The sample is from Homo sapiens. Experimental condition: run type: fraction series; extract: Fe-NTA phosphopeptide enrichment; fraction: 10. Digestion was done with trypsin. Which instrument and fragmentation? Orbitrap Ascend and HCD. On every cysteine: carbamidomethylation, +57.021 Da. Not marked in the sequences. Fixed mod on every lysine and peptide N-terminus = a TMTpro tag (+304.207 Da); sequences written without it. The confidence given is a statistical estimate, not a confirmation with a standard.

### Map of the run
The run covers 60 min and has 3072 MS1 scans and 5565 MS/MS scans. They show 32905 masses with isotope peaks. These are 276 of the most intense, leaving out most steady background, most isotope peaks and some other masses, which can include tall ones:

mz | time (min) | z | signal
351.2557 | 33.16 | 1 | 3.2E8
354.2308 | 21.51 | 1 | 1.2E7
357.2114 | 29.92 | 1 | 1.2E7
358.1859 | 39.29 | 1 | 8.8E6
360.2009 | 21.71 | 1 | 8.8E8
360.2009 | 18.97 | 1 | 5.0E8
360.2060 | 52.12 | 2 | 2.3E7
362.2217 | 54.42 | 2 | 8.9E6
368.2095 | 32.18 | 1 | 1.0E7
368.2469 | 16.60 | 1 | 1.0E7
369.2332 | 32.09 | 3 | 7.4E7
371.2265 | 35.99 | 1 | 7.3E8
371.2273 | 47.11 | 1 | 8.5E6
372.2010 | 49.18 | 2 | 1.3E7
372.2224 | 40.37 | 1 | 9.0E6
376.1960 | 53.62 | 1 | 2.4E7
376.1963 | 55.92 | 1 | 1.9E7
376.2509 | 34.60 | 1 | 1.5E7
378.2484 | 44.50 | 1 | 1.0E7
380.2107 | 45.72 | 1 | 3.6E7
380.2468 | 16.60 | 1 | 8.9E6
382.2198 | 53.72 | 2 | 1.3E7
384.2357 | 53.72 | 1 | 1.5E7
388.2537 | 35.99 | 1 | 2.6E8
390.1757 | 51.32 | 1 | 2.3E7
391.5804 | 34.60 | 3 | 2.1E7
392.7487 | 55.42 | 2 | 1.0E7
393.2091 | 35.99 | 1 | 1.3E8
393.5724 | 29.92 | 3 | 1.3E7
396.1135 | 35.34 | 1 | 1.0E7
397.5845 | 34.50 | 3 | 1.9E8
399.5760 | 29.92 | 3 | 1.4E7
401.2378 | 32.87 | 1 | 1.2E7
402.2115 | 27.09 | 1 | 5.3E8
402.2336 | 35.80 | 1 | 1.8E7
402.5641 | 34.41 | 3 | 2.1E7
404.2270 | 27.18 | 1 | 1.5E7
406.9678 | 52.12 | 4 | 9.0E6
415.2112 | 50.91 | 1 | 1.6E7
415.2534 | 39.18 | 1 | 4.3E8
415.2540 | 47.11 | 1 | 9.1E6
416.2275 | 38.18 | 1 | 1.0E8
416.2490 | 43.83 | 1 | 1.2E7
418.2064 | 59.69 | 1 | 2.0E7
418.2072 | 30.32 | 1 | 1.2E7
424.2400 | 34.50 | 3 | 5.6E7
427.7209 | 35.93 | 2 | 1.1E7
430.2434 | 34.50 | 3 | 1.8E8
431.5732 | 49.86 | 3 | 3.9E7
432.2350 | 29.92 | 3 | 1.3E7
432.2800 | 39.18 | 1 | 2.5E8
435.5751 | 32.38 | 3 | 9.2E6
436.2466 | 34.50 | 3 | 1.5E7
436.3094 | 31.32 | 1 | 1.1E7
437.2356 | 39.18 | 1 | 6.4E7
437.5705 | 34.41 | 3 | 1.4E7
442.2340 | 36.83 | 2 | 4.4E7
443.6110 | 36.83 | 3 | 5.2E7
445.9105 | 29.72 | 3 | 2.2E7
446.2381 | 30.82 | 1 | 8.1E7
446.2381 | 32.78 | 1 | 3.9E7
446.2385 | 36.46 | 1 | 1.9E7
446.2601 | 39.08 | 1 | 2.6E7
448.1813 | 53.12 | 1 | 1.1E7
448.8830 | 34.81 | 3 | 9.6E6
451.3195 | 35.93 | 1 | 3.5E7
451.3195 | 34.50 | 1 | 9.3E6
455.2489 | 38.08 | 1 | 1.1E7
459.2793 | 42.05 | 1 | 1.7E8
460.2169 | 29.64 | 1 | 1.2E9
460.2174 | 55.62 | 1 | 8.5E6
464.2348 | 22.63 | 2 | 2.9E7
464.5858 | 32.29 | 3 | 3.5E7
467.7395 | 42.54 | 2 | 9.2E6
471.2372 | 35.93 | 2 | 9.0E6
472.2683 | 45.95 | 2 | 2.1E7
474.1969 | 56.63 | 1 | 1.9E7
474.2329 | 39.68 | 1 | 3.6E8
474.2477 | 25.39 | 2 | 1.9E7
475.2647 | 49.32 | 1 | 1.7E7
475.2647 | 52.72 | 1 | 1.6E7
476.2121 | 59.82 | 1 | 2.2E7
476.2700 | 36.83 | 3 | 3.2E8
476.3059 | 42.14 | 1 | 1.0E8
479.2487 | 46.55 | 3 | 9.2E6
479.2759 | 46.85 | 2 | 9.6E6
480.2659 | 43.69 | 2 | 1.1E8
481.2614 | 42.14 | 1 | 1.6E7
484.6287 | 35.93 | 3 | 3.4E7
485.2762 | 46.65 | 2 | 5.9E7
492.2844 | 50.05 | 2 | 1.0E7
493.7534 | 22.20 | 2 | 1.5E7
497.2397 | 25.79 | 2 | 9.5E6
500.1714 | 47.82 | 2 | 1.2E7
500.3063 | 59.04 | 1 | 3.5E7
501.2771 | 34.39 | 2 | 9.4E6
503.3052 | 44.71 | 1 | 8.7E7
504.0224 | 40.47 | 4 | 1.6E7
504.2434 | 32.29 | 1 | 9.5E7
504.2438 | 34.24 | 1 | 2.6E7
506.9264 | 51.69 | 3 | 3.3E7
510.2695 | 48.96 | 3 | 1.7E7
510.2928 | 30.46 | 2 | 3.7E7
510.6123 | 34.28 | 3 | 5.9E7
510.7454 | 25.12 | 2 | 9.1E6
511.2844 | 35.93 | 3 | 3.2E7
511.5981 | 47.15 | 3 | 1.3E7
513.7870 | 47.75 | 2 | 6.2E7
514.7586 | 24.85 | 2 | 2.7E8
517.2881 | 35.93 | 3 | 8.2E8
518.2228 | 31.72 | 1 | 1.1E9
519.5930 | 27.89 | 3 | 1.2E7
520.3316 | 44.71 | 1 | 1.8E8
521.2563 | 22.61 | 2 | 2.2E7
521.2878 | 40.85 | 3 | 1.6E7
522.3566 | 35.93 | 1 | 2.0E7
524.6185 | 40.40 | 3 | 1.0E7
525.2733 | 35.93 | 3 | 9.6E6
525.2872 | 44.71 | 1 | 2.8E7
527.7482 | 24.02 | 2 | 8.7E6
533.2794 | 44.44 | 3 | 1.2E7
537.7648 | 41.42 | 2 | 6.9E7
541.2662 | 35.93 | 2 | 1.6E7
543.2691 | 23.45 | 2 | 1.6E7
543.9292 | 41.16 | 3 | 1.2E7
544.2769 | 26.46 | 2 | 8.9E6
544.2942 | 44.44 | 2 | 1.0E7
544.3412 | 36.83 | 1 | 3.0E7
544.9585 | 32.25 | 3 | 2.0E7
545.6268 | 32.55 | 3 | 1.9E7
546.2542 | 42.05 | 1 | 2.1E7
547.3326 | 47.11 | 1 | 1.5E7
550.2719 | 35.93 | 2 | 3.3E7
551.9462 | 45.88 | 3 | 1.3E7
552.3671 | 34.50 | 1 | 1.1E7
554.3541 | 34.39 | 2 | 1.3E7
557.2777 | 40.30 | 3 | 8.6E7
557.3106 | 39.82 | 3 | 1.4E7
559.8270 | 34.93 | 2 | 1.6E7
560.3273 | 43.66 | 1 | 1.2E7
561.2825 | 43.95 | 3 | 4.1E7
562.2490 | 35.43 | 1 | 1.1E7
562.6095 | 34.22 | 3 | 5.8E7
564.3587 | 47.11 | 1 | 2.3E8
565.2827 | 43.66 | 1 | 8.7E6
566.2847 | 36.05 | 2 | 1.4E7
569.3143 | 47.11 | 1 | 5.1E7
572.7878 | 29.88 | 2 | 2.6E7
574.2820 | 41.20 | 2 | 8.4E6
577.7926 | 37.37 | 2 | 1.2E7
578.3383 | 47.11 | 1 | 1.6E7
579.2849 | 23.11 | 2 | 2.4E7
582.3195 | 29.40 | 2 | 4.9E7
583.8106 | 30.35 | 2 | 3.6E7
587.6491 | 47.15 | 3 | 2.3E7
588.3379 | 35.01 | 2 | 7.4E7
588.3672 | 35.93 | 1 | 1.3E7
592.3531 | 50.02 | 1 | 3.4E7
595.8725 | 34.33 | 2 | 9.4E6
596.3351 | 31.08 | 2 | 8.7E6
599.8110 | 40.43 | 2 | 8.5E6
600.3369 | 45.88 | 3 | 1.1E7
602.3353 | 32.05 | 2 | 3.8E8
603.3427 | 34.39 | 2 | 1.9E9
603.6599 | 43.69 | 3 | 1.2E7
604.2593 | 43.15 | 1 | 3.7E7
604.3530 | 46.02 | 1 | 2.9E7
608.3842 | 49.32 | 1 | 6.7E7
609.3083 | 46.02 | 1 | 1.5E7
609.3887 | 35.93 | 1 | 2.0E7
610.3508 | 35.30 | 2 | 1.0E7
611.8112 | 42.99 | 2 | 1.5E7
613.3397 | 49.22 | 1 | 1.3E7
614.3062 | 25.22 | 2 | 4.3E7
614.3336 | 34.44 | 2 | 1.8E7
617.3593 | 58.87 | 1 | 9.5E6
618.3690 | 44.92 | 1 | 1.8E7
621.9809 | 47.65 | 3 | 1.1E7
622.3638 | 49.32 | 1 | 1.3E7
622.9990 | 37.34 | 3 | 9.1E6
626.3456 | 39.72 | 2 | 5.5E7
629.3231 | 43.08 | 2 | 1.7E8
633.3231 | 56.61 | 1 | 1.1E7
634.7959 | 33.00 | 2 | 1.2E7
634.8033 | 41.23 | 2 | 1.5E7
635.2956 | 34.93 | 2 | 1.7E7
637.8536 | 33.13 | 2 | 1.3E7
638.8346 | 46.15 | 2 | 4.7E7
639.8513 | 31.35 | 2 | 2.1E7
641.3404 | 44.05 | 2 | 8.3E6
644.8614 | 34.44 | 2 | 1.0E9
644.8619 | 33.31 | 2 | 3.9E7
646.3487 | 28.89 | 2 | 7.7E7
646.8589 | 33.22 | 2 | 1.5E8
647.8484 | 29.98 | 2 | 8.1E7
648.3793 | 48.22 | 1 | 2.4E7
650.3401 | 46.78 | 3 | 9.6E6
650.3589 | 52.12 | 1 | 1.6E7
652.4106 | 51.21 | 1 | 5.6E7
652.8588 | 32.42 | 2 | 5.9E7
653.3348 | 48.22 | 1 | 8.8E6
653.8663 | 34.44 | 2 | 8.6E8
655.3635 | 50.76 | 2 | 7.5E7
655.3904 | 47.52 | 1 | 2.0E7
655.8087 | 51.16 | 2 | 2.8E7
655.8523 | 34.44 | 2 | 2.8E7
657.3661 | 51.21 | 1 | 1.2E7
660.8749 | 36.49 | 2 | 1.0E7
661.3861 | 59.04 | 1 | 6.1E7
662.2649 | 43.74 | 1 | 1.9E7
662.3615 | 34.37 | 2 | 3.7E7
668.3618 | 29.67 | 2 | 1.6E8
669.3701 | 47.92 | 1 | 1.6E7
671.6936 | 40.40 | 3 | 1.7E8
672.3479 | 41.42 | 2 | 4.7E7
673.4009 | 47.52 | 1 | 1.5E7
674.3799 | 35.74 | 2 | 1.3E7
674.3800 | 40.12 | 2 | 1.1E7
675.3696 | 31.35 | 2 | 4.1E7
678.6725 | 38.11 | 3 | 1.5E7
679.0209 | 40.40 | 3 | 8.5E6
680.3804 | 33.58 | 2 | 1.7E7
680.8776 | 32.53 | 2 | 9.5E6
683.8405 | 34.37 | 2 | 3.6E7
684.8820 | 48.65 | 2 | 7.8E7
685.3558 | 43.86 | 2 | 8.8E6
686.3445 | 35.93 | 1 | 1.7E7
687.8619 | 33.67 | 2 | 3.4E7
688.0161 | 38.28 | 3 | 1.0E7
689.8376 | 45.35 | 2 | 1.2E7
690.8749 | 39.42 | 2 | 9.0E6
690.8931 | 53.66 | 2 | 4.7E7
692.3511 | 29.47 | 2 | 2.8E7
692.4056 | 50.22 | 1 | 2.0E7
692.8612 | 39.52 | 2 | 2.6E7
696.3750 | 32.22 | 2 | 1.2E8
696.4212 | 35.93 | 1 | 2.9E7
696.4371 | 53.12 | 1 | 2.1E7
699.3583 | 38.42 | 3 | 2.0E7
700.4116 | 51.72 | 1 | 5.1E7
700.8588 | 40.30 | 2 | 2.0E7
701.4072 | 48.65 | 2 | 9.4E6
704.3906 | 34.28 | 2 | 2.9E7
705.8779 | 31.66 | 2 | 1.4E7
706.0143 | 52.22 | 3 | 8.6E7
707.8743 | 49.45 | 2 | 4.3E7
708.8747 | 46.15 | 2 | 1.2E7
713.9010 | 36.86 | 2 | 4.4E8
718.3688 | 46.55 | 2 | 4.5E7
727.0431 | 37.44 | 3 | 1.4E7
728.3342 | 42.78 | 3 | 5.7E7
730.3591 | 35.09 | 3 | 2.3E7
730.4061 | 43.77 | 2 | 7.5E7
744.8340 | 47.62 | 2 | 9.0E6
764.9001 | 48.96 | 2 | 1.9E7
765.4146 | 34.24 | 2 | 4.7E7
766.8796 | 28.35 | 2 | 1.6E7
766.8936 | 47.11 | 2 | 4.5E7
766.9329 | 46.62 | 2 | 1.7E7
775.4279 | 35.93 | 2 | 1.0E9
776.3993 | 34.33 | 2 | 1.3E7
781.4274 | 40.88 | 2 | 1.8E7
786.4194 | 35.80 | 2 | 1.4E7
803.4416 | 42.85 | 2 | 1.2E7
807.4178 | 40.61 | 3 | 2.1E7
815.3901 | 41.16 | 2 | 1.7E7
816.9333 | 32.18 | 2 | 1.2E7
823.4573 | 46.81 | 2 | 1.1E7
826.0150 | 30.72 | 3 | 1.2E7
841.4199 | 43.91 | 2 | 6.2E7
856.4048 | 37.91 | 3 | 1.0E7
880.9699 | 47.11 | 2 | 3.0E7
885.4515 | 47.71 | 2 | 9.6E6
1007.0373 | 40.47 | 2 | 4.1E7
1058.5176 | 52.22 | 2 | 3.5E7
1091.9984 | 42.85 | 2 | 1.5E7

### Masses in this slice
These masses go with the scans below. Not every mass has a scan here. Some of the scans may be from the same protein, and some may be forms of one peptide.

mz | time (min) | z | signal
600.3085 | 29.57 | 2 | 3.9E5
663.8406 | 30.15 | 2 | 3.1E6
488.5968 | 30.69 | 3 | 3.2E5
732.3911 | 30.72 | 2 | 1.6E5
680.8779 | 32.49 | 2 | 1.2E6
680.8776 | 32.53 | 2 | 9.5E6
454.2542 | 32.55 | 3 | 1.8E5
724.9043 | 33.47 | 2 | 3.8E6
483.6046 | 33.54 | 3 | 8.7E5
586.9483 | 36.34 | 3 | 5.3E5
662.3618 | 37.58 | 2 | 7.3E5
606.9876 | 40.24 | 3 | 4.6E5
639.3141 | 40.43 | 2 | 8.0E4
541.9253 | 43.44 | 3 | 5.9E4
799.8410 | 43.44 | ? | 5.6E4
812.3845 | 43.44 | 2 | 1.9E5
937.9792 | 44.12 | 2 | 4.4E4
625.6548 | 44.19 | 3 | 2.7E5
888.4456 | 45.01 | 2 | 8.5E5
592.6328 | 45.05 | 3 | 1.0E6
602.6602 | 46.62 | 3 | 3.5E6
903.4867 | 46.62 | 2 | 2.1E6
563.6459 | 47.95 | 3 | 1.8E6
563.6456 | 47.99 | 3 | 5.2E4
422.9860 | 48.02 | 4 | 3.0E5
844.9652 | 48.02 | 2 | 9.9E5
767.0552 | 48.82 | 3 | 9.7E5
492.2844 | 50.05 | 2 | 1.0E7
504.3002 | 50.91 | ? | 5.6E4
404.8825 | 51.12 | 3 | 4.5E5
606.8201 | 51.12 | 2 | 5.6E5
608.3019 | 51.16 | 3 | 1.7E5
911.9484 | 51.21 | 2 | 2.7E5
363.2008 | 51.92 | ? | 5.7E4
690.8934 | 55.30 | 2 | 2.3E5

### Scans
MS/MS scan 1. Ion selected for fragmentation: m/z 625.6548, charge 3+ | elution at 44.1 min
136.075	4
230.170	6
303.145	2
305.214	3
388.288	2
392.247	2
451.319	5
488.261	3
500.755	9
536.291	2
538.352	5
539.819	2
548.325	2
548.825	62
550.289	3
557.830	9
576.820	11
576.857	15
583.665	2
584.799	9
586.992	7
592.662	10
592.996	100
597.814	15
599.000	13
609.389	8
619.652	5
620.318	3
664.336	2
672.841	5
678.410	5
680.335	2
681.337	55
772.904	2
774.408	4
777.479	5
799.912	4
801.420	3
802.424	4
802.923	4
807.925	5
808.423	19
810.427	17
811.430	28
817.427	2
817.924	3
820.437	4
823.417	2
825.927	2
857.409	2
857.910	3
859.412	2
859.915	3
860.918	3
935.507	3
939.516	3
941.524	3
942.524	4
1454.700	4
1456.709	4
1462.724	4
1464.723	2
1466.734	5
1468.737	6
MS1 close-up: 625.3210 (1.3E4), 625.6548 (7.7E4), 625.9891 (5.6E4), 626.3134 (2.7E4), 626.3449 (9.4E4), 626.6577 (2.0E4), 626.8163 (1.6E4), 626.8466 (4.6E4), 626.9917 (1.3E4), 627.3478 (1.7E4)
Matched peaks:
mz,ion
451.32,y1 +K
538.35,y2 +S
609.39,y3 +A
597.81,y7^2
392.25,b1 +S
681.34,b4 +SSD
500.76,b6^2 +YR
550.29,b7^2 +V
678.41,y4-H3PO4
777.48,y5-H3PO4
548.83,y7-H3PO4^2
584.80,b8-H3PO4^2
620.32,b9-H3PO4^2
593.00,p-H3PO4^3
619.65,p-H2O^3
136.08,immonium Y
305.21,whole tag
Leading candidate: SSSDYRVS[Phospho]ASK
Posterior probability: 99%
Alternative assignments: n/a
Protein: Integrin beta-8 (ITGB8, P26012)

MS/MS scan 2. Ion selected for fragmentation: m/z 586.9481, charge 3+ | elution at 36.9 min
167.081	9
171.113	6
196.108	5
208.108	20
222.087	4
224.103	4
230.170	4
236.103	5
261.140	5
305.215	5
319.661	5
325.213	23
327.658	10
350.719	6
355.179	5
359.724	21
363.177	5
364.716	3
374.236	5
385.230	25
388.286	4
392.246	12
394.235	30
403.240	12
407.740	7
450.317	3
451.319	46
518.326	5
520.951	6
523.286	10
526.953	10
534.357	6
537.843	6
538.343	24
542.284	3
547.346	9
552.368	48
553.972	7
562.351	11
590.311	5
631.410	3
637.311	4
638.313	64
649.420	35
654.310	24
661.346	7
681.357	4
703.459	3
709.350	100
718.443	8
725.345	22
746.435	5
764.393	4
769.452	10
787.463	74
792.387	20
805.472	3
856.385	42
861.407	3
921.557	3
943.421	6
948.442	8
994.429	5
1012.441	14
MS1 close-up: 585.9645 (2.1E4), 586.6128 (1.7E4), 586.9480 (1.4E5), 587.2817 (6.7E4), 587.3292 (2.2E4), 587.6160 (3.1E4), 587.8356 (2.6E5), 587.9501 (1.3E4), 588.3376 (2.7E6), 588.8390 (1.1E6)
Matched peaks:
mz,ion
451.32,y1 +K
552.37,y2 +T
649.42,y3 +P
325.21,y3^2
392.25,b1 +S
523.29,b2 +M
638.31,b3 +D
709.35,b4 +A
856.39,b5 +M[Oxidation]
943.42,b6 +S
534.36,y2-H2O
631.41,y3-H2O
718.44,y4-H3PO4
359.72,y4-H3PO4^2
805.47,y5-H3PO4
403.24,y5-H3PO4^2
792.39,b5-CH4SO
1012.44,b7-H3PO4
681.36,a4
305.22,whole tag
Leading candidate: SMDAM[Oxidation]SS[Phospho]PTK
Posterior probability: 98%
Alternative assignments: n/a
Protein: Microtubule-actin cross-linking factor 1, isoforms 1/2/3/4/5 (MACF1, Q9UPN3)

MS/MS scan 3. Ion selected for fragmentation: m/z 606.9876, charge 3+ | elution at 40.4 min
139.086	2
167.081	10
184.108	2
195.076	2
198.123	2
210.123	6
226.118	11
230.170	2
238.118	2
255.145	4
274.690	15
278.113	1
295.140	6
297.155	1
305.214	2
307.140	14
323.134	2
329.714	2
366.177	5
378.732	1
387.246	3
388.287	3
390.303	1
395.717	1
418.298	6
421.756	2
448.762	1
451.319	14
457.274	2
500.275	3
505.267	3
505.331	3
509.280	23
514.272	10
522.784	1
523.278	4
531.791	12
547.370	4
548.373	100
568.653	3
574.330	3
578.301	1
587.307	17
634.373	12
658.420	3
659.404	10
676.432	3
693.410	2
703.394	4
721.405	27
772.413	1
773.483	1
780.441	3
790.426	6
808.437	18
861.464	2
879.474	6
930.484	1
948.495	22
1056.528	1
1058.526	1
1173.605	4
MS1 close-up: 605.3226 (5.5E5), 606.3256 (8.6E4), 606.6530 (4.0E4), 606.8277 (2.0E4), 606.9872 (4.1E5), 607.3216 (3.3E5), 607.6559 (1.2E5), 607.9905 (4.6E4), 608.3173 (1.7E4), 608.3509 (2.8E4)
Matched peaks:
mz,ion
451.32,y1 +K
548.37,y2 +P
274.69,y2^2
676.43,y3 +Q
773.48,y4 +P
387.25,y4^2
418.30,b1 +L
505.33,b2 +S
634.37,b3 +E
721.41,b4 +S
808.44,b5 +S
879.47,b6 +A
658.42,y3-H2O
659.40,y3-NH3
378.73,y4-NH3^2
421.76,y5-H3PO4^2
457.27,y6-H3PO4^2
703.39,b4-H2O
790.43,b5-H2O
861.46,b6-H2O
948.50,b7-H3PO4
1173.61,b9-H3PO4
390.30,a1
693.41,a4
780.44,a5
574.33,p-H3PO4^3
198.12,internal PQ-CO
226.12,internal PQ
305.21,whole tag
Leading candidate: LSESSAS[Phospho]PQPK
Posterior probability: 99%
Alternative assignments: n/a
Protein: MSL complex subunit 3 (MSL3, Q8N5Y2)

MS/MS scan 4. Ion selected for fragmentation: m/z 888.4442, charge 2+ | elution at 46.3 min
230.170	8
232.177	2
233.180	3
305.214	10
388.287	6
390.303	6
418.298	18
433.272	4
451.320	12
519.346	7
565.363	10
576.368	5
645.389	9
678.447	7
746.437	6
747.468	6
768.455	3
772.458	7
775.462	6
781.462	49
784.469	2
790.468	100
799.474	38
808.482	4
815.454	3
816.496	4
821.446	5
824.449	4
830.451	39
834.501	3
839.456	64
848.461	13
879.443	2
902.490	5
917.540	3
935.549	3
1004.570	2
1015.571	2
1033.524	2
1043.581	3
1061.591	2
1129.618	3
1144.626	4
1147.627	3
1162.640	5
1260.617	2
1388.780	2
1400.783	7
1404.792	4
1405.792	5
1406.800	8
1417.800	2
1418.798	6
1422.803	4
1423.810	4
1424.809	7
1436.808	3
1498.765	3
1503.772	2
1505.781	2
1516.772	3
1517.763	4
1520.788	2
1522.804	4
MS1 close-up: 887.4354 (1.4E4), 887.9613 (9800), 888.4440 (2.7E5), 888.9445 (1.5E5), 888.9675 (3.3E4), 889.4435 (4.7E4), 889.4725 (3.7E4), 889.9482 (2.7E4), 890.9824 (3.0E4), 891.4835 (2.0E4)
Matched peaks:
mz,ion
451.32,y1 +K
565.36,y2 +N
678.45,y3 +L
1033.52,y6 +TSS[Phospho]
418.30,b1 +L
519.35,b2 +T
576.37,b3 +G
747.47,y4-H3PO4
834.50,y5-H3PO4
935.55,y6-H3PO4
1260.62,y9-H3PO4
645.39,b4-H3PO4
746.44,b5-H3PO4
390.30,a1
839.46,p-H3PO4^2
879.44,p-H2O^2
305.21,whole tag
Leading candidate: LTGS[Phospho]TSS[Phospho]LNK
Posterior probability: 90%
Alternative assignments: LTGS[Phospho]TS[Phospho]SLNK (5%)
Protein: Exocyst complex component 1 (EXOC1, Q9NV70)

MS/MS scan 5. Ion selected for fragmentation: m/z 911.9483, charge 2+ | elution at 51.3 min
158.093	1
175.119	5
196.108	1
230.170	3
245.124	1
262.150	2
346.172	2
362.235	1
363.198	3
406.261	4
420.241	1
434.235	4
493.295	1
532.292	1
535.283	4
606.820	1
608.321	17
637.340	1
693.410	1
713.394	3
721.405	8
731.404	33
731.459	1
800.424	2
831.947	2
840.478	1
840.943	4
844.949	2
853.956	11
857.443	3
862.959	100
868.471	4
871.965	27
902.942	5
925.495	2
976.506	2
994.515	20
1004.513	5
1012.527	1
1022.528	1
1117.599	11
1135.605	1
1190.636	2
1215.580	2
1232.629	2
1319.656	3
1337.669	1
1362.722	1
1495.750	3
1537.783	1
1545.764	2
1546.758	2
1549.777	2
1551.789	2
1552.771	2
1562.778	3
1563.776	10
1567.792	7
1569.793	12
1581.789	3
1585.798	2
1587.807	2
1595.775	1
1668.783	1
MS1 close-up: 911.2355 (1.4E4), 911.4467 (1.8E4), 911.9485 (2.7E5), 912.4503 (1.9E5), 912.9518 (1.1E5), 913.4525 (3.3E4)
Matched peaks:
mz,ion
175.12,y1 +R
262.15,y2 +S
363.20,y3 +T
434.24,y4 +A
535.28,y5 +T
731.40,y7 +PV
1215.58,y11
406.26,b1 +T
493.30,b2 +S
608.32,b3 +D
721.41,b4 +I
868.47,b5 +F
925.50,b6 +G
158.09,y1-NH3
245.12,y2-NH3
346.17,y3-NH3
713.39,y7-H2O
800.42,y8-H3PO4
857.44,y9-H3PO4
1004.51,y10-H3PO4
1117.60,y11-H3PO4
1232.63,y12-H3PO4
1319.66,y13-H3PO4
994.52,b7-H3PO4
1190.64,b9-H3PO4
1362.72,b11-H3PO4
693.41,a4
840.48,a5
862.96,p-H3PO4^2
902.94,p-H2O^2
Leading candidate: TSDIFGS[Phospho]PVTATSR
Posterior probability: 99%
Alternative assignments: n/a
Protein: Jupiter microtubule associated homolog 2 (JPT2, Q9H910)

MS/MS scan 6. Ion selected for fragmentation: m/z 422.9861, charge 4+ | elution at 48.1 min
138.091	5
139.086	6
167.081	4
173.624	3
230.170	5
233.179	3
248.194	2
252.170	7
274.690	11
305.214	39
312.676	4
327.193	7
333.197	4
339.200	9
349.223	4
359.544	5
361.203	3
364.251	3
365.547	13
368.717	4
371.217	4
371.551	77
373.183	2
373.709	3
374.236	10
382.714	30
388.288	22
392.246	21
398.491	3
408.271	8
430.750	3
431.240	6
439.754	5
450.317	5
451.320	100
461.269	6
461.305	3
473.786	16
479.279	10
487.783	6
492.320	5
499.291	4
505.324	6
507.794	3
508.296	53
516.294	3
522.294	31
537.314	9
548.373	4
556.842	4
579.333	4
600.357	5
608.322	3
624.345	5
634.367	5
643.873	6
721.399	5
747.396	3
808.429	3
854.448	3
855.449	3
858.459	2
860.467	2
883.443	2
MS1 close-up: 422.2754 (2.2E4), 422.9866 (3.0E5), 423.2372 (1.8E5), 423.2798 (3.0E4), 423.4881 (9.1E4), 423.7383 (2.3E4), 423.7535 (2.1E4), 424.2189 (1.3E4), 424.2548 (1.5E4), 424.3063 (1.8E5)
Matched peaks:
mz,ion
451.32,y1 +K
548.37,y2 +P
274.69,y2^2
392.25,b1 +S
479.28,b2 +S
608.32,b3 +E
382.71,b4^2 +R
431.24,b5^2 +P
487.78,b6^2 +L
492.32,y6-H3PO4^2
556.84,y7-H3PO4^2
600.36,y8-H3PO4^2
461.27,b2-H2O
747.40,b4-NH3
373.71,b4-H2O^2
522.29,b7-H3PO4^2
364.25,a1
398.49,p-H3PO4^4
373.18,internal SER
305.21,whole tag
Leading candidate: SSERPLS[Phospho]PK
Posterior probability: 99%
Alternative assignments: n/a
Protein: Rho guanine nucleotide exchange factor 6 (ARHGEF6, Q15052)

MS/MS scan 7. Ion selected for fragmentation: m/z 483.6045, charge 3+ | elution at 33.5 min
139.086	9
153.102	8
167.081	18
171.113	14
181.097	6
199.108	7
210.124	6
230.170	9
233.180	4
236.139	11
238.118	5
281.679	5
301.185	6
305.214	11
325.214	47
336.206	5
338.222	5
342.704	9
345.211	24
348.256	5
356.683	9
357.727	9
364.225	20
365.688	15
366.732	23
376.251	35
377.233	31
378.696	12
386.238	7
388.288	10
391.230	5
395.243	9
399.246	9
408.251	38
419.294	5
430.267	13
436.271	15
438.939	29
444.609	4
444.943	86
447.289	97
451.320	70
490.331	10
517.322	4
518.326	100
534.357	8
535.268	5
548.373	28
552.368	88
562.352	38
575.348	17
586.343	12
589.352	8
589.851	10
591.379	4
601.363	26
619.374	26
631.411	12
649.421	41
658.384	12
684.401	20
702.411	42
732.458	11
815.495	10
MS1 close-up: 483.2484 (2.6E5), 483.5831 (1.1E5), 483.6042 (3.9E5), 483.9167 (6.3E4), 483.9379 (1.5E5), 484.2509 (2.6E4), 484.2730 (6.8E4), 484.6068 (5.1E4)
Matched peaks:
mz,ion
451.32,y1 +K
552.37,y2 +T
649.42,y3 +P
325.21,y3^2
376.25,b1 +A
447.29,b2 +A
518.33,b3 +A
619.37,b4 +T
534.36,y2-H2O
631.41,y3-H2O
732.46,y4-H3PO4
366.73,y4-H3PO4^2
601.36,b4-H2O
702.41,b5-H3PO4
348.26,a1
419.29,a2
490.33,a3
591.38,a4
171.11,internal PT-CO
181.10,internal PT-H2O
199.11,internal PT
305.21,whole tag
Leading candidate: AAATT[Phospho]PTK
Posterior probability: 98%
Alternative assignments: n/a
Protein: Isoform 2 of Synaptopodin (SYNPO, Q8N3V7-2) (or a close relative)

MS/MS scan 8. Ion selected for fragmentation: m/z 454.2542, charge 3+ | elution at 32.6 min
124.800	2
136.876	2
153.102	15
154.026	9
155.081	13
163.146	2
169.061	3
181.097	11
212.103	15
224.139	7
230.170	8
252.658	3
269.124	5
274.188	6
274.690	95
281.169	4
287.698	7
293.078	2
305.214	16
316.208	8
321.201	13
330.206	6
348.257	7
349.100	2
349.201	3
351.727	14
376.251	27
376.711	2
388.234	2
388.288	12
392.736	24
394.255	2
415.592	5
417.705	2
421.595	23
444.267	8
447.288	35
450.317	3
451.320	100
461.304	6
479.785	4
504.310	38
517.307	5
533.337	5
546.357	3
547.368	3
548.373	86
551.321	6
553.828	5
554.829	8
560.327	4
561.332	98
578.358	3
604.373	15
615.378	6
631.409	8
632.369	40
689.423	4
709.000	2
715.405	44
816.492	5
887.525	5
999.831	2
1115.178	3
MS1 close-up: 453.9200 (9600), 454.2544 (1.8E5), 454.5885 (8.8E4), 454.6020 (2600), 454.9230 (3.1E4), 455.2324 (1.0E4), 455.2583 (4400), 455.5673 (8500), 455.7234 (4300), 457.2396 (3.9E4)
Matched peaks:
mz,ion
451.32,y1 +K
548.37,y2 +P
274.69,y2^2
376.25,b1 +A
447.29,b2 +A
504.31,b3 +G
561.33,b4 +G
632.37,b5 +A
631.41,y3-H3PO4
316.21,y3-H3PO4^2
351.73,y4-H3PO4^2
816.49,y6-H3PO4
887.53,y7-H3PO4
444.27,y7-H3PO4^2
715.41,b6-H3PO4
348.26,a1
533.34,a4
604.37,a5
421.60,p-H3PO4^3
305.21,whole tag
Leading candidate: AAGGAT[Phospho]PK
Posterior probability: 99%
Alternative assignments: n/a
Protein: Histone H1.2 (H1-2, P16403)

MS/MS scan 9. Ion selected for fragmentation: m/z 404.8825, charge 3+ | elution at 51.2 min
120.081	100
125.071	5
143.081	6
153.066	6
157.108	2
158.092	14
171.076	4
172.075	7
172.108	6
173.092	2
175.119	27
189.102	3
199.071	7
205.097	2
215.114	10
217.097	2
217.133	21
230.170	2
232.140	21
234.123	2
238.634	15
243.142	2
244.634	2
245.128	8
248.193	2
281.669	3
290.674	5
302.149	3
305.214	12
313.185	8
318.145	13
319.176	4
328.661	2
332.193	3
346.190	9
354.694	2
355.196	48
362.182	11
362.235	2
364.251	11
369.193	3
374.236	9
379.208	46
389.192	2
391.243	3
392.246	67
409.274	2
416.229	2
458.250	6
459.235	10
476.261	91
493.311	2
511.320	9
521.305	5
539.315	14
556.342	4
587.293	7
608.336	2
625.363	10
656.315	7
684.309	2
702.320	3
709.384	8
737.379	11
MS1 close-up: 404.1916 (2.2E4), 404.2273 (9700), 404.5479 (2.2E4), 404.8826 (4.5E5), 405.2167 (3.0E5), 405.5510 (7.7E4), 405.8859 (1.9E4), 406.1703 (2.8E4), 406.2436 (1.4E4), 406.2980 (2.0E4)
Matched peaks:
mz,ion
175.12,y1 +R
232.14,y2 +G
379.21,y3 +F
476.26,y4 +P
238.63,y4^2
392.25,b1 +S
539.32,b2 +F
608.34,b3 +S[Dehydrated]
737.38,b4 +E
157.11,y1-H2O
158.09,y1-NH3
215.11,y2-NH3
362.18,y3-NH3
458.25,y4-H2O
459.24,y4-NH3
587.29,y5-H2O
656.32,y6-H2O
328.66,y6-H2O^2
521.31,b2-H2O
364.25,a1
511.32,a2
709.38,a4
171.08,internal S[Dehydrated]E-CO
189.10,internal FS[Dehydrated]-CO
199.07,internal S[Dehydrated]E
205.10,internal FG
217.10,internal FS[Dehydrated]
217.13,internal PF-CO
245.13,internal PF
302.15,internal PFG
120.08,immonium F
305.21,whole tag
Leading candidate: SFS[Dehydrated]EPFGR
Posterior probability: 85%
Alternative assignments: SFSE[Dehydrated]PFGR (5%)
Protein: Myeloid leukemia factor 1 (MLF1, P58340)

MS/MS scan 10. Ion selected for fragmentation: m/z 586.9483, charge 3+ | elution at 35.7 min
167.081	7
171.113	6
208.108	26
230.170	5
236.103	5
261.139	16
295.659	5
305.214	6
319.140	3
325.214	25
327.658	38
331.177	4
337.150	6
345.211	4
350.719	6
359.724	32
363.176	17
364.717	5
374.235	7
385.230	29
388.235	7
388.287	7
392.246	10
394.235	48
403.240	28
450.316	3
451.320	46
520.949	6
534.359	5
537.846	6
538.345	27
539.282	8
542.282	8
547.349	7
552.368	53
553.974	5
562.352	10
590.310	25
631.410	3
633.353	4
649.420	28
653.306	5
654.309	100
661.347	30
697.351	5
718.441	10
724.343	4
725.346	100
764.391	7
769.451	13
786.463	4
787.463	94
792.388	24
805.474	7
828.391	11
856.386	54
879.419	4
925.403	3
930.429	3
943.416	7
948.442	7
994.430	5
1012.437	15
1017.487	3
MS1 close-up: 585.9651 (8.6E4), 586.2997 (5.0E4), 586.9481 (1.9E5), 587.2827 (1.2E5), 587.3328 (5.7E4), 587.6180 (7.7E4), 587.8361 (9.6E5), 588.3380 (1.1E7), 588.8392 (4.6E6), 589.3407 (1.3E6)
Same precursor as scan 2. A modification may sit on another residue here, which would move the fragments between the two sites. The peaks in common include that scan's b1, b5, b6, y1, y2, y3 and y3^2.
Matched peaks:
mz,ion
451.32,y1 +K
552.37,y2 +T
649.42,y3 +P
325.21,y3^2
392.25,b1 +S
539.28,b2 +M[Oxidation]
654.31,b3 +D
725.35,b4 +A
856.39,b5 +M
943.42,b6 +S
534.36,y2-H2O
631.41,y3-H2O
718.44,y4-H3PO4
359.72,y4-H3PO4^2
805.47,y5-H3PO4
403.24,y5-H3PO4^2
590.31,b3-CH4SO
661.35,b4-CH4SO
792.39,b5-CH4SO
879.42,b6-CH4SO
925.40,b6-H2O
1012.44,b7-H3PO4
697.35,a4
828.39,a5
305.21,whole tag
Leading candidate: SM[Oxidation]DAMSS[Phospho]PTK
Posterior probability: 99%
Alternative assignments: n/a
Protein: Microtubule-actin cross-linking factor 1, isoforms 1/2/3/4/5 (MACF1, Q9UPN3)

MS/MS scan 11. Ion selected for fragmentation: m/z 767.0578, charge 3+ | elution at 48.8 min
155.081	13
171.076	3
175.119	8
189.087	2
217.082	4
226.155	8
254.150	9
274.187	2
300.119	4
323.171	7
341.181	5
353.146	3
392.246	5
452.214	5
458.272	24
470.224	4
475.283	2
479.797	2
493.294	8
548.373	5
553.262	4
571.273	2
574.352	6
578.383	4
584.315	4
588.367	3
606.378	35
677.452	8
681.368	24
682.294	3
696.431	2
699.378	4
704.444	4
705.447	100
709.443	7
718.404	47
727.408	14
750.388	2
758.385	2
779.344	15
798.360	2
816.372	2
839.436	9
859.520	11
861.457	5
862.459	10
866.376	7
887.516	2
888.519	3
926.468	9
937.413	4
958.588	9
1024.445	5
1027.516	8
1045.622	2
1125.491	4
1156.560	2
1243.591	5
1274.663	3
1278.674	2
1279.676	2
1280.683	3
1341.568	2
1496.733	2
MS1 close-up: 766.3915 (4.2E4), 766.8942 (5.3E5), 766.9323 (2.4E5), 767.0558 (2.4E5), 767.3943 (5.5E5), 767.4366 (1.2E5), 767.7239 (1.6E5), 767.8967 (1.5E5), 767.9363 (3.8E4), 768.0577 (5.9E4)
Matched peaks:
mz,ion
175.12,y1 +R
274.19,y2 +V
458.27,y4 +PS
682.29,y6 +GS[Phospho]
779.34,y7 +P
866.38,y8 +S
937.41,y9 +A
1024.45,y10 +S
1125.49,y11 +T
1341.57,y13 +SE
392.25,b1 +S
493.29,b2 +T
606.38,b3 +L
705.45,b4 +V
859.52,b6 +PG
958.59,b7 +V
1045.62,b8 +S
584.32,y6-H3PO4
681.37,y7-H3PO4
839.44,y9-H3PO4
926.47,y10-H3PO4
1027.52,y11-H3PO4
1156.56,y12-H3PO4
1243.59,y13-H3PO4
1496.73,y16-H3PO4
475.28,b2-H2O
588.37,b3-H2O
578.38,a3
677.45,a4
155.08,internal PG
171.08,internal TS-H2O
189.09,internal TS
217.08,internal SE
254.15,internal VPG
341.18,internal PGVS
470.22,internal PGVSE
571.27,internal PGVSET
Leading candidate: STLVPGVSETSASPGS[Phospho]PSVR
Posterior probability: 99%
Alternative assignments: n/a
Protein: Helicase SRCAP (SRCAP, Q6ZRS2)

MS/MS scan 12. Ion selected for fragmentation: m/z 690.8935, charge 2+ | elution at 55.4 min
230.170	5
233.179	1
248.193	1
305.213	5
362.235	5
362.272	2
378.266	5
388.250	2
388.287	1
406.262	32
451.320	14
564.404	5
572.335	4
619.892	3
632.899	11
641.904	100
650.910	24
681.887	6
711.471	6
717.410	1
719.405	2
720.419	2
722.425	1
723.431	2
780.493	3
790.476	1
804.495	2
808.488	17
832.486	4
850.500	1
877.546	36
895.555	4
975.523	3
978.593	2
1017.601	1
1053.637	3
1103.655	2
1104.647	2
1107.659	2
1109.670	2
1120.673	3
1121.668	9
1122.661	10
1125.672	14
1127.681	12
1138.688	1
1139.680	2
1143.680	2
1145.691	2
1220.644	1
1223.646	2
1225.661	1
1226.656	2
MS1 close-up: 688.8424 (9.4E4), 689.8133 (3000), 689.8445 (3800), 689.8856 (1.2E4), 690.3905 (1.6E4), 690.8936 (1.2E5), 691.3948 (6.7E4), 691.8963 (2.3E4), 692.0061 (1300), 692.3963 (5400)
Matched peaks: no assignments
Leading candidate: none found

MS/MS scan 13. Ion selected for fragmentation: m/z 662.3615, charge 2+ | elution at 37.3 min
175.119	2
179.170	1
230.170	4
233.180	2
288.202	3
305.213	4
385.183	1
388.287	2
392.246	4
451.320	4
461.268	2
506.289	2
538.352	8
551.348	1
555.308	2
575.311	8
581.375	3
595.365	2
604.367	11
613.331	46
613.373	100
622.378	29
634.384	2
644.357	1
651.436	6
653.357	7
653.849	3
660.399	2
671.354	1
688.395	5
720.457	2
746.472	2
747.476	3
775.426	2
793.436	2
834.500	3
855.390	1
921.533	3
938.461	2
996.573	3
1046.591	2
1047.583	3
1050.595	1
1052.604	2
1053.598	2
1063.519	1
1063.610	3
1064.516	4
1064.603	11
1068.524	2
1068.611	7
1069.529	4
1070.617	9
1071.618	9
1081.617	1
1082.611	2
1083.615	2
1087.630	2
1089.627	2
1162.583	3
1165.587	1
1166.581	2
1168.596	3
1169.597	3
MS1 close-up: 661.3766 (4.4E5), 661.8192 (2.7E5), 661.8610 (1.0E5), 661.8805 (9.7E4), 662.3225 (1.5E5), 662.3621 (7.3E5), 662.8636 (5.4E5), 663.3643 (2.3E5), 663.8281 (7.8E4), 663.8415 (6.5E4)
Matched peaks: no assignments
Leading candidate: no peptide assigned

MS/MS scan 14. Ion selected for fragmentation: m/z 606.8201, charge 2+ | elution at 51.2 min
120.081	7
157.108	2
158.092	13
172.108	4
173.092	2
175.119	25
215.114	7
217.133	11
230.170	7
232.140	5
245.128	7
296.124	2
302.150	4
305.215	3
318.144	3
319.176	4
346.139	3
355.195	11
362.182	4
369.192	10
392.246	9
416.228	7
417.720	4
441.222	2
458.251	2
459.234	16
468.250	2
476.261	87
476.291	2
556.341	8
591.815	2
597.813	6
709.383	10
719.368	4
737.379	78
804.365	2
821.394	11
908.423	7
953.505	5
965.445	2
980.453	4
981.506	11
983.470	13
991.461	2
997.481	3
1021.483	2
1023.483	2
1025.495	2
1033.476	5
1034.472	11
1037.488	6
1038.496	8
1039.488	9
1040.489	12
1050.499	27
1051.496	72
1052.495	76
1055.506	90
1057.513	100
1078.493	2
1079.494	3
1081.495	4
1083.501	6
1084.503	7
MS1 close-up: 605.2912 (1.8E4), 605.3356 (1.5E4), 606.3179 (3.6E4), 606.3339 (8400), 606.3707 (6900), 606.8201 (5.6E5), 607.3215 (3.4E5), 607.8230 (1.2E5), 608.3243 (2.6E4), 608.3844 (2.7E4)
The same neutral mass as scan 9, in a different charge state and at about the same time. Shared peaks include scan 9's b1, b4, y1, y2 and y4.
Matched peaks:
mz,ion
175.12,y1 +R
232.14,y2 +G
476.26,y4 +PF
821.39,y7 +FS[Dehydrated]E
392.25,b1 +S
737.38,b4 +FS[Dehydrated]E
981.51,b6 +PF
157.11,y1-H2O
158.09,y1-NH3
215.11,y2-NH3
362.18,y3-NH3
458.25,y4-H2O
459.23,y4-NH3
804.37,y7-NH3
719.37,b4-H2O
709.38,a4
953.51,a6
597.81,p-H2O^2
296.12,internal S[Dehydrated]EP
302.15,internal PFG
346.14,internal FS[Dehydrated]E
120.08,immonium F
305.22,whole tag
Leading candidate: SFS[Dehydrated]EPFGR
Posterior probability: 85%
Alternative assignments: n/a
Protein: Myeloid leukemia factor 1 (MLF1, P58340)

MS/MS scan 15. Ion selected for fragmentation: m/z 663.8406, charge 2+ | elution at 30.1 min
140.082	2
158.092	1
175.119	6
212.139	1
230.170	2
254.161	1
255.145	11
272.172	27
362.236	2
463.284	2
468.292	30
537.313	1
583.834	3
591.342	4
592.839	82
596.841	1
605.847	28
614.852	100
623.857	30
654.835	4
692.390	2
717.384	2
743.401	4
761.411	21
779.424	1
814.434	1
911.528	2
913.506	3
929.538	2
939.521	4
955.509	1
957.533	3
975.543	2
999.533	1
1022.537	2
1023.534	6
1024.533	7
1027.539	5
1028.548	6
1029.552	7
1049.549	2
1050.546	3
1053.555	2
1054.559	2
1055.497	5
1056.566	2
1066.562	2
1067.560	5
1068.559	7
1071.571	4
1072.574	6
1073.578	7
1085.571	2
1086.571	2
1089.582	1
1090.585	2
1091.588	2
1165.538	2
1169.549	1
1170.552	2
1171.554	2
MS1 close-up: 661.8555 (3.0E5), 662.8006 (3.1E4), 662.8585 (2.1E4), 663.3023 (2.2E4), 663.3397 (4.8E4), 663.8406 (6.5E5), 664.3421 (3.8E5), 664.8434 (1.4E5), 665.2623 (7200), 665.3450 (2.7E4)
Matched peaks:
mz,ion
175.12,y1 +R
272.17,y2 +P
468.29,y4 +PV
362.24,b1 +G
463.28,b2 +T
591.34,b3 +Q
692.39,b4 +T
158.09,y1-NH3
254.16,y2-H2O
255.15,y2-NH3
537.31,y5-H3PO4
761.41,b5-H3PO4
957.53,b7-H3PO4
614.85,p-H3PO4^2
654.84,p-H2O^2
Leading candidate: GTQTS[Phospho]PVPR
Posterior probability: 99%
Alternative assignments: n/a
Protein: Zinc finger protein 423 (ZNF423, Q2M1K9)

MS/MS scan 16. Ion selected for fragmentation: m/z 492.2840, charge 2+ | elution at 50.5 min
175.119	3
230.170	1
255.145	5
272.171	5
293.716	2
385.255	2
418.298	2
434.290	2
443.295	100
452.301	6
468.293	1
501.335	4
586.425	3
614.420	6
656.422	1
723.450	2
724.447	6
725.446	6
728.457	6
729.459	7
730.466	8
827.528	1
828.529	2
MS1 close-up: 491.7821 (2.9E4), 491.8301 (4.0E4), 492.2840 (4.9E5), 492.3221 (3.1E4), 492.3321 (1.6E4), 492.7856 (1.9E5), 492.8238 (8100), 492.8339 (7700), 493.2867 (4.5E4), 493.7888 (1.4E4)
Matched peaks: no assignments
Leading candidate: no confident match

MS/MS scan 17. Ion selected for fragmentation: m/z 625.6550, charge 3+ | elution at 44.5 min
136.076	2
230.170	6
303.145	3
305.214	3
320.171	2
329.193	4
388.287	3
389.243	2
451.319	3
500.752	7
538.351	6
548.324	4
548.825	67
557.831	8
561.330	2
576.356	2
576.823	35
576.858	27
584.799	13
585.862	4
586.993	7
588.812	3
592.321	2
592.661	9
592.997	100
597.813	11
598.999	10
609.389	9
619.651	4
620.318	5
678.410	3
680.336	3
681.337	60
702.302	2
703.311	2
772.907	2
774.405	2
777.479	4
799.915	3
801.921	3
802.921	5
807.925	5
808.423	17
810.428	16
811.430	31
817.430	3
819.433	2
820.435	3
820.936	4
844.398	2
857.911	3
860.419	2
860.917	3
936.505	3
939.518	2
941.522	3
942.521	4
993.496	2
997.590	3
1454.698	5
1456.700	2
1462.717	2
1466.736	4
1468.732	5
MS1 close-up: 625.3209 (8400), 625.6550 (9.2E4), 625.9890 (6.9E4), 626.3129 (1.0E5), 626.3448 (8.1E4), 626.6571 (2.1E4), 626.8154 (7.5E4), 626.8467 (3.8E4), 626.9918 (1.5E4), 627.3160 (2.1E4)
The same precursor as scan 1 and at about the same time. Shared peaks include scan 1's b4, b6^2, y1, y2, y3 and y7^2.
Matched peaks:
mz,ion
451.32,y1 +K
538.35,y2 +S
609.39,y3 +A
597.81,y7^2
681.34,b4
844.40,b5 +Y
500.75,b6^2 +R
678.41,y4-H3PO4
777.48,y5-H3PO4
389.24,y5-H3PO4^2
548.83,y7-H3PO4^2
588.81,y7-H2O^2
584.80,b8-H3PO4^2
620.32,b9-H3PO4^2
593.00,p-H3PO4^3
619.65,p-H2O^3
320.17,internal YR
136.08,immonium Y
305.21,whole tag
Leading candidate: SSSDYRVS[Phospho]ASK
Posterior probability: 99%
Alternative assignments: n/a
Protein: Integrin beta-8 (ITGB8, P26012)

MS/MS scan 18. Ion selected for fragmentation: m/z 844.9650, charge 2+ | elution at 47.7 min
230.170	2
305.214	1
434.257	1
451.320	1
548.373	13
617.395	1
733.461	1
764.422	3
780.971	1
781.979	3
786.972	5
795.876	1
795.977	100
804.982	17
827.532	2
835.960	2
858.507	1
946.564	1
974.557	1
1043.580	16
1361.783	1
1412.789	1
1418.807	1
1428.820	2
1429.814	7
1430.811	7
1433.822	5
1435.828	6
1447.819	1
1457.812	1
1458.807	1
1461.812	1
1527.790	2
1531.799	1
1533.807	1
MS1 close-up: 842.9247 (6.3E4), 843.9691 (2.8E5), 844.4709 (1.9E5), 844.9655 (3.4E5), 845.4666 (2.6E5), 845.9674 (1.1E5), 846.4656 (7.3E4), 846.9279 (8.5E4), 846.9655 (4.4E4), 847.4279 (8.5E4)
Matched peaks:
mz,ion
451.32,y1 +K
548.37,y2 +P
764.42,b4
974.56,b6 +PL
617.40,y3-H3PO4
827.53,y5-H3PO4
1043.58,b7-H3PO4
946.56,a6
795.98,p-H3PO4^2
835.96,p-H2O^2
305.21,whole tag
Leading candidate: SSERPLS[Phospho]PK
Posterior probability: 99%
Alternative assignments: n/a
Protein: Rho guanine nucleotide exchange factor 6 (ARHGEF6, Q15052)

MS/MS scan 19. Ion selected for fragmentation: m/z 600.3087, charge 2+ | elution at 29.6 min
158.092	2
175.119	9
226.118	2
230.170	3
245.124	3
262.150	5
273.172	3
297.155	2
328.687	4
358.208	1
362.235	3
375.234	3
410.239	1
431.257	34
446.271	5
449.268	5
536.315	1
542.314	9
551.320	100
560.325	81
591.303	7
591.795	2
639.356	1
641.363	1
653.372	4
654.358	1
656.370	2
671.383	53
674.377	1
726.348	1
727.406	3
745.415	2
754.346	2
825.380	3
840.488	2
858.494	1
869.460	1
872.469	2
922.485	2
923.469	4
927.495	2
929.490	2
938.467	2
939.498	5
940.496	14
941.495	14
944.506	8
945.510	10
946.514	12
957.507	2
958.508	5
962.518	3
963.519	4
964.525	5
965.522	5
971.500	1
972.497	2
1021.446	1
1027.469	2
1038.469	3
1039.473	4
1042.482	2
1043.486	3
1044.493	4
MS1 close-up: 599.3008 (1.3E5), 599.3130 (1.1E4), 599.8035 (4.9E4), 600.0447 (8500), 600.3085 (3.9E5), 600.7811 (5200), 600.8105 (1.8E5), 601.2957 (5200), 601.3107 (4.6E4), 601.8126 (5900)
Matched peaks:
mz,ion
175.12,y1 +R
262.15,y2 +S
375.23,y3 +I
446.27,y4 +A
671.38,y6 +PQ
362.24,b1 +G
754.35,b4 +S[Phospho]PQ
825.38,b5 +A
938.47,b6 +I
158.09,y1-NH3
245.12,y2-NH3
358.21,y3-NH3
653.37,y6-H2O
654.36,y6-NH3
431.26,b2-H3PO4
656.37,b4-H3PO4
727.41,b5-H3PO4
840.49,b6-H3PO4
726.35,a4
551.32,p-H3PO4^2
591.30,p-H2O^2
591.80,p-NH3^2
226.12,internal PQ
297.16,internal PQA
410.24,internal PQAI
Leading candidate: GS[Phospho]PQAISR
Posterior probability: 99%
Alternative assignments: n/a
Protein: Protein ELYS (AHCTF1, Q8WYP5)

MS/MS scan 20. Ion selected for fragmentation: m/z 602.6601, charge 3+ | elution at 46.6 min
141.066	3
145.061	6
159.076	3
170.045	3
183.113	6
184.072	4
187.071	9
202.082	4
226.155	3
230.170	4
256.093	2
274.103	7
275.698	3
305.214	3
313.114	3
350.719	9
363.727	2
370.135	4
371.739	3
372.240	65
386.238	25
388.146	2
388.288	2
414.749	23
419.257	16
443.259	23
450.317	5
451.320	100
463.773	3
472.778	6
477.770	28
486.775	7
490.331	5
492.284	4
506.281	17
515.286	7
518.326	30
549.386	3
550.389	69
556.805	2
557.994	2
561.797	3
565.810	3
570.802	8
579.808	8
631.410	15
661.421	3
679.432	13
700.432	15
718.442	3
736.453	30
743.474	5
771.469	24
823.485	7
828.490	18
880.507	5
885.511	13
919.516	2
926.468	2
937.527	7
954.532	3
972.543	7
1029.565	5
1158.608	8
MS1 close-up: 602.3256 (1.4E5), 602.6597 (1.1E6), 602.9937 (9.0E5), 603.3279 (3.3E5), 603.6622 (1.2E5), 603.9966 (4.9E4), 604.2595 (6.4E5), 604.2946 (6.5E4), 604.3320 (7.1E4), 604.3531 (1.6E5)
Matched peaks:
mz,ion
451.32,y1 +K
550.39,y2 +V
275.70,y2^2
679.43,y3 +E
736.45,y4 +G
823.49,y5 +S
880.51,y6 +G
937.53,y7 +G
419.26,b1 +N
518.33,b2 +V
631.41,b3 +L
926.47,b6 +S[Phospho]AG
661.42,y3-H2O
718.44,y4-H2O
919.52,y7-H2O
700.43,b4-H3PO4
771.47,b5-H3PO4
828.49,b6-H3PO4
885.51,b7-H3PO4
972.54,b8-H3PO4
1029.57,b9-H3PO4
1158.61,b10-H3PO4
490.33,a2
145.06,internal GS
159.08,internal GE-CO
184.07,internal GGS-H2O
187.07,internal GE
202.08,internal GGS
256.09,internal SGE-H2O
274.10,internal SGE
305.21,whole tag
Leading candidate: NVLS[Phospho]AGGSGEVK
Posterior probability: 99%
Alternative assignments: n/a
Protein: Serine/threonine-protein kinase Nek1 (NEK1, Q96PY6)

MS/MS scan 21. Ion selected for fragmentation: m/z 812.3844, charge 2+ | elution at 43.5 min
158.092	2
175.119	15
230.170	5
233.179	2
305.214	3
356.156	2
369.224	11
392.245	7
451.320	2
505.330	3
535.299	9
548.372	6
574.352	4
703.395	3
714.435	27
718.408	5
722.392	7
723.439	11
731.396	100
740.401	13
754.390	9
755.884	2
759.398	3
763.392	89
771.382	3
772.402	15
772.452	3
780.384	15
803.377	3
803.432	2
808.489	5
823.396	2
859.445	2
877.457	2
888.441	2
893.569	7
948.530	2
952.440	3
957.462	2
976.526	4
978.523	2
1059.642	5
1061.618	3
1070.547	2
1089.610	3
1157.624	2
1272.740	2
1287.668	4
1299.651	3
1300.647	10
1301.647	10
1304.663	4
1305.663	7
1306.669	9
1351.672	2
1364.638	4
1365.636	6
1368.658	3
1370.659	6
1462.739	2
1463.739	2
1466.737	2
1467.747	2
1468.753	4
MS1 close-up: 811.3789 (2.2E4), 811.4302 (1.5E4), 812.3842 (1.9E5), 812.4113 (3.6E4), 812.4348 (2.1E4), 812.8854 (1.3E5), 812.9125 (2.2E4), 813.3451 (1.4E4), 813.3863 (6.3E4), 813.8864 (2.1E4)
Matched peaks:
mz,ion
175.12,y1 +R
823.40,y7
952.44,y8 +E
392.25,b1 +S
505.33,b2 +L
158.09,y1-NH3
759.40,y7-CH4SO
888.44,y8-CH4SO
574.35,b3-H3PO4
703.40,b4-H3PO4
877.46,b6-H3PO4
976.53,b7-H3PO4
1089.61,b8-H3PO4
1351.67,b10-H3PO4
763.39,p-H3PO4^2
780.38,p-CH4SO^2
803.38,p-H2O^2
305.21,whole tag
Leading candidate: SLS[Phospho]ESSVIM[Oxidation]DR
Posterior probability: 99%
Alternative assignments: n/a
Protein: Zinc finger protein 106 (ZNF106, Q9H2Y7)

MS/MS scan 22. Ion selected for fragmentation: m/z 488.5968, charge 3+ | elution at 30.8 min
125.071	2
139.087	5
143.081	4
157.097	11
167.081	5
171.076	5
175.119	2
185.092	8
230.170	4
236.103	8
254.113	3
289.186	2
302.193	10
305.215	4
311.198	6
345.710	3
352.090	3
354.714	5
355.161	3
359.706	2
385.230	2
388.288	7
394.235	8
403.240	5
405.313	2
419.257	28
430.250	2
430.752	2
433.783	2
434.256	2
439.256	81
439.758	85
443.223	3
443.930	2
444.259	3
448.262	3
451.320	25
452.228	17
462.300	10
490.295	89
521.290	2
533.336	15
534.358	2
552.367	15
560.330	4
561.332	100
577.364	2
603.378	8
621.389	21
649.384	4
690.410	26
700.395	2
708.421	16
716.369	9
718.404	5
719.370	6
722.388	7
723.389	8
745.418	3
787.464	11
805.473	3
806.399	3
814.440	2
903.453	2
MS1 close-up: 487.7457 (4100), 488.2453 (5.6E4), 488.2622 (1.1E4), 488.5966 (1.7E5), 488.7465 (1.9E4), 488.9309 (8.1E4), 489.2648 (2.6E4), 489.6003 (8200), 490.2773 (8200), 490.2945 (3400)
Matched peaks:
mz,ion
451.32,y1 +K
552.37,y2 +T
719.37,y3 +S[Phospho]
806.40,y4 +S
903.45,y5 +P
452.23,y5^2
419.26,b1 +N
490.30,b2 +A
561.33,b3 +A
745.42,b5 +PS
534.36,y2-H2O
621.39,y3-H3PO4
311.20,y3-H3PO4^2
708.42,y4-H3PO4
354.71,y4-H3PO4^2
805.47,y5-H3PO4
403.24,y5-H3PO4^2
443.22,y5-H2O^2
814.44,b6-H3PO4
462.30,a2
533.34,a3
143.08,internal AA
157.10,internal PS-CO
167.08,internal PS-H2O
185.09,internal PS
352.09,internal PSS[Phospho]
305.22,whole tag
Leading candidate: NAAPSS[Phospho]TK
Posterior probability: 98%
Alternative assignments: n/a
Protein: Rho guanine nucleotide exchange factor 3 (ARHGEF3, Q9NR81)

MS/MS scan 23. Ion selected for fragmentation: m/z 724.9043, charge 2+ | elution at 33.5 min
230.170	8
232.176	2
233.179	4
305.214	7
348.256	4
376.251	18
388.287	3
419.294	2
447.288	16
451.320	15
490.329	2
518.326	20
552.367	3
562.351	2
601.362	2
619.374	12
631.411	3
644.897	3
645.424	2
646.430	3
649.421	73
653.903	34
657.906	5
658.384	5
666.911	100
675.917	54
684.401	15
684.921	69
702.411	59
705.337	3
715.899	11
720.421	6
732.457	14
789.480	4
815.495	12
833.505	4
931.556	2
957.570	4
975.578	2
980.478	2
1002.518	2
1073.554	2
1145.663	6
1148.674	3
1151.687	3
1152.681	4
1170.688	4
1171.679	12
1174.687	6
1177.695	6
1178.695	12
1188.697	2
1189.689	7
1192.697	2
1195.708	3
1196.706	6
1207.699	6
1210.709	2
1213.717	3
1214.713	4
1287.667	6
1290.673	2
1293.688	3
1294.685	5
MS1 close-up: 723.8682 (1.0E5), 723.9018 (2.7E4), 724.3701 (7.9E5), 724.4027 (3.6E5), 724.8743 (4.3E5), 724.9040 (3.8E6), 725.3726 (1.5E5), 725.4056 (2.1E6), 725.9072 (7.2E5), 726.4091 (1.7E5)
Same neutral mass as scan 7, in a different charge state and at about the same time. Shared peaks include that scan's b1, b2, b3, b4, y1, y2 and y3.
Matched peaks:
mz,ion
451.32,y1 +K
552.37,y2 +T
649.42,y3 +P
1002.52,y6 +ATT[Phospho]
1073.55,y7 +A
376.25,b1 +A
447.29,b2 +A
518.33,b3 +A
619.37,b4 +T
631.41,y3-H2O
732.46,y4-H3PO4
833.51,y5-H3PO4
975.58,y7-H3PO4
601.36,b4-H2O
702.41,b5-H3PO4
980.48,b7-H2O
348.26,a1
419.29,a2
490.33,a3
675.92,p-H3PO4^2
715.90,p-H2O^2
305.21,whole tag
Leading candidate: AAATT[Phospho]PTK
Posterior probability: 99%
Alternative assignments: n/a
Protein: Isoform 2 of Synaptopodin (SYNPO, Q8N3V7-2) (or a close relative)

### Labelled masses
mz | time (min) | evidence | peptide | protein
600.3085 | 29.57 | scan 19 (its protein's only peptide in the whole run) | GS[Phospho]PQAISR | AHCTF1 (rests on one peptide)
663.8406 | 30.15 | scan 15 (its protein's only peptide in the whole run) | GTQTS[Phospho]PVPR | ZNF423 (rests on one peptide)
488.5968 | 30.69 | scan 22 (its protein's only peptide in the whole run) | NAAPSS[Phospho]TK | ARHGEF3 (rests on one peptide)
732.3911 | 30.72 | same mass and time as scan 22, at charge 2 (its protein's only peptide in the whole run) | NAAPSS[Phospho]TK | ARHGEF3 (rests on one peptide)
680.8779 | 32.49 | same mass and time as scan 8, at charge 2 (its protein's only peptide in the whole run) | AAGGAT[Phospho]PK | H1-2 (rests on one peptide)
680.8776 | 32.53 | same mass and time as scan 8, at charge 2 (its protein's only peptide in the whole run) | AAGGAT[Phospho]PK | H1-2 (rests on one peptide)
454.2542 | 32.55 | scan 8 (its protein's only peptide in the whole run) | AAGGAT[Phospho]PK | H1-2 (rests on one peptide)
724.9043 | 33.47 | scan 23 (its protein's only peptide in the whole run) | AAATT[Phospho]PTK | SYNPO (or a close relative) (rests on one peptide)
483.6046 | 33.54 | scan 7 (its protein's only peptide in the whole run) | AAATT[Phospho]PTK | SYNPO (or a close relative) (rests on one peptide)
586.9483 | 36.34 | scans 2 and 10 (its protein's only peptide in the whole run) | SM[Oxidation]DAMSS[Phospho]PTK | MACF1 (rests on one peptide)
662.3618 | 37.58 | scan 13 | not assigned | -
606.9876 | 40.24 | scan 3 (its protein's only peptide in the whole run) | LSESSAS[Phospho]PQPK | MSL3 (rests on one peptide)
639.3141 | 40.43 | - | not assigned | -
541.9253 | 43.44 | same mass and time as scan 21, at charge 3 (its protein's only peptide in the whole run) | SLS[Phospho]ESSVIM[Oxidation]DR | ZNF106 (rests on one peptide)
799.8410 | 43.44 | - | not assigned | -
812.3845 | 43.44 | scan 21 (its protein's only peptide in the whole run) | SLS[Phospho]ESSVIM[Oxidation]DR | ZNF106 (rests on one peptide)
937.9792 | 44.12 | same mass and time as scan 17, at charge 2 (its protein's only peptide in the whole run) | SSSDYRVS[Phospho]ASK | ITGB8 (rests on one peptide)
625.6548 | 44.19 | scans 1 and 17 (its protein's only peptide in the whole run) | SSSDYRVS[Phospho]ASK | ITGB8 (rests on one peptide)
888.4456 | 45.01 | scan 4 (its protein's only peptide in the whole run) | LTGS[Phospho]TSS[Phospho]LNK (site uncertain) | EXOC1 (rests on one peptide)
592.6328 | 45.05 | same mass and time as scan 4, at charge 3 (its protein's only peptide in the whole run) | LTGS[Phospho]TSS[Phospho]LNK (site uncertain) | EXOC1 (rests on one peptide)
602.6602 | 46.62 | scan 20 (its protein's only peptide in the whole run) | NVLS[Phospho]AGGSGEVK | NEK1 (rests on one peptide)
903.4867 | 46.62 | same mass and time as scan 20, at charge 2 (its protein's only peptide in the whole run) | NVLS[Phospho]AGGSGEVK | NEK1 (rests on one peptide)
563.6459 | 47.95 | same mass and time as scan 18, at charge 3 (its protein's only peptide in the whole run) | SSERPLS[Phospho]PK | ARHGEF6 (rests on one peptide)
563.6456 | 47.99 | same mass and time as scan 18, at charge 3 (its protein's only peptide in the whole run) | SSERPLS[Phospho]PK | ARHGEF6 (rests on one peptide)
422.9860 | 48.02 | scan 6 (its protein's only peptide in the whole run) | SSERPLS[Phospho]PK | ARHGEF6 (rests on one peptide)
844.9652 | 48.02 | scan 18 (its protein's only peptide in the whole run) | SSERPLS[Phospho]PK | ARHGEF6 (rests on one peptide)
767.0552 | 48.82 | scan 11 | STLVPGVSETSASPGS[Phospho]PSVR | SRCAP
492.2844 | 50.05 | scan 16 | not assigned | -
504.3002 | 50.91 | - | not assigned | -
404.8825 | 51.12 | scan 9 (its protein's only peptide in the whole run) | SFS[Dehydrated]EPFGR (site uncertain) | MLF1 (rests on one peptide)
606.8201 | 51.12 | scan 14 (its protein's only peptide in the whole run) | SFS[Dehydrated]EPFGR | MLF1 (rests on one peptide)
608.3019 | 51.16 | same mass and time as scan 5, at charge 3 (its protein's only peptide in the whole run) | TSDIFGS[Phospho]PVTATSR | JPT2 (rests on one peptide)
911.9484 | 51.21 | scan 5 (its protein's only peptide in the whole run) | TSDIFGS[Phospho]PVTATSR | JPT2 (rests on one peptide)
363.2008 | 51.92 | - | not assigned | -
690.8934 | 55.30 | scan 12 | not assigned | -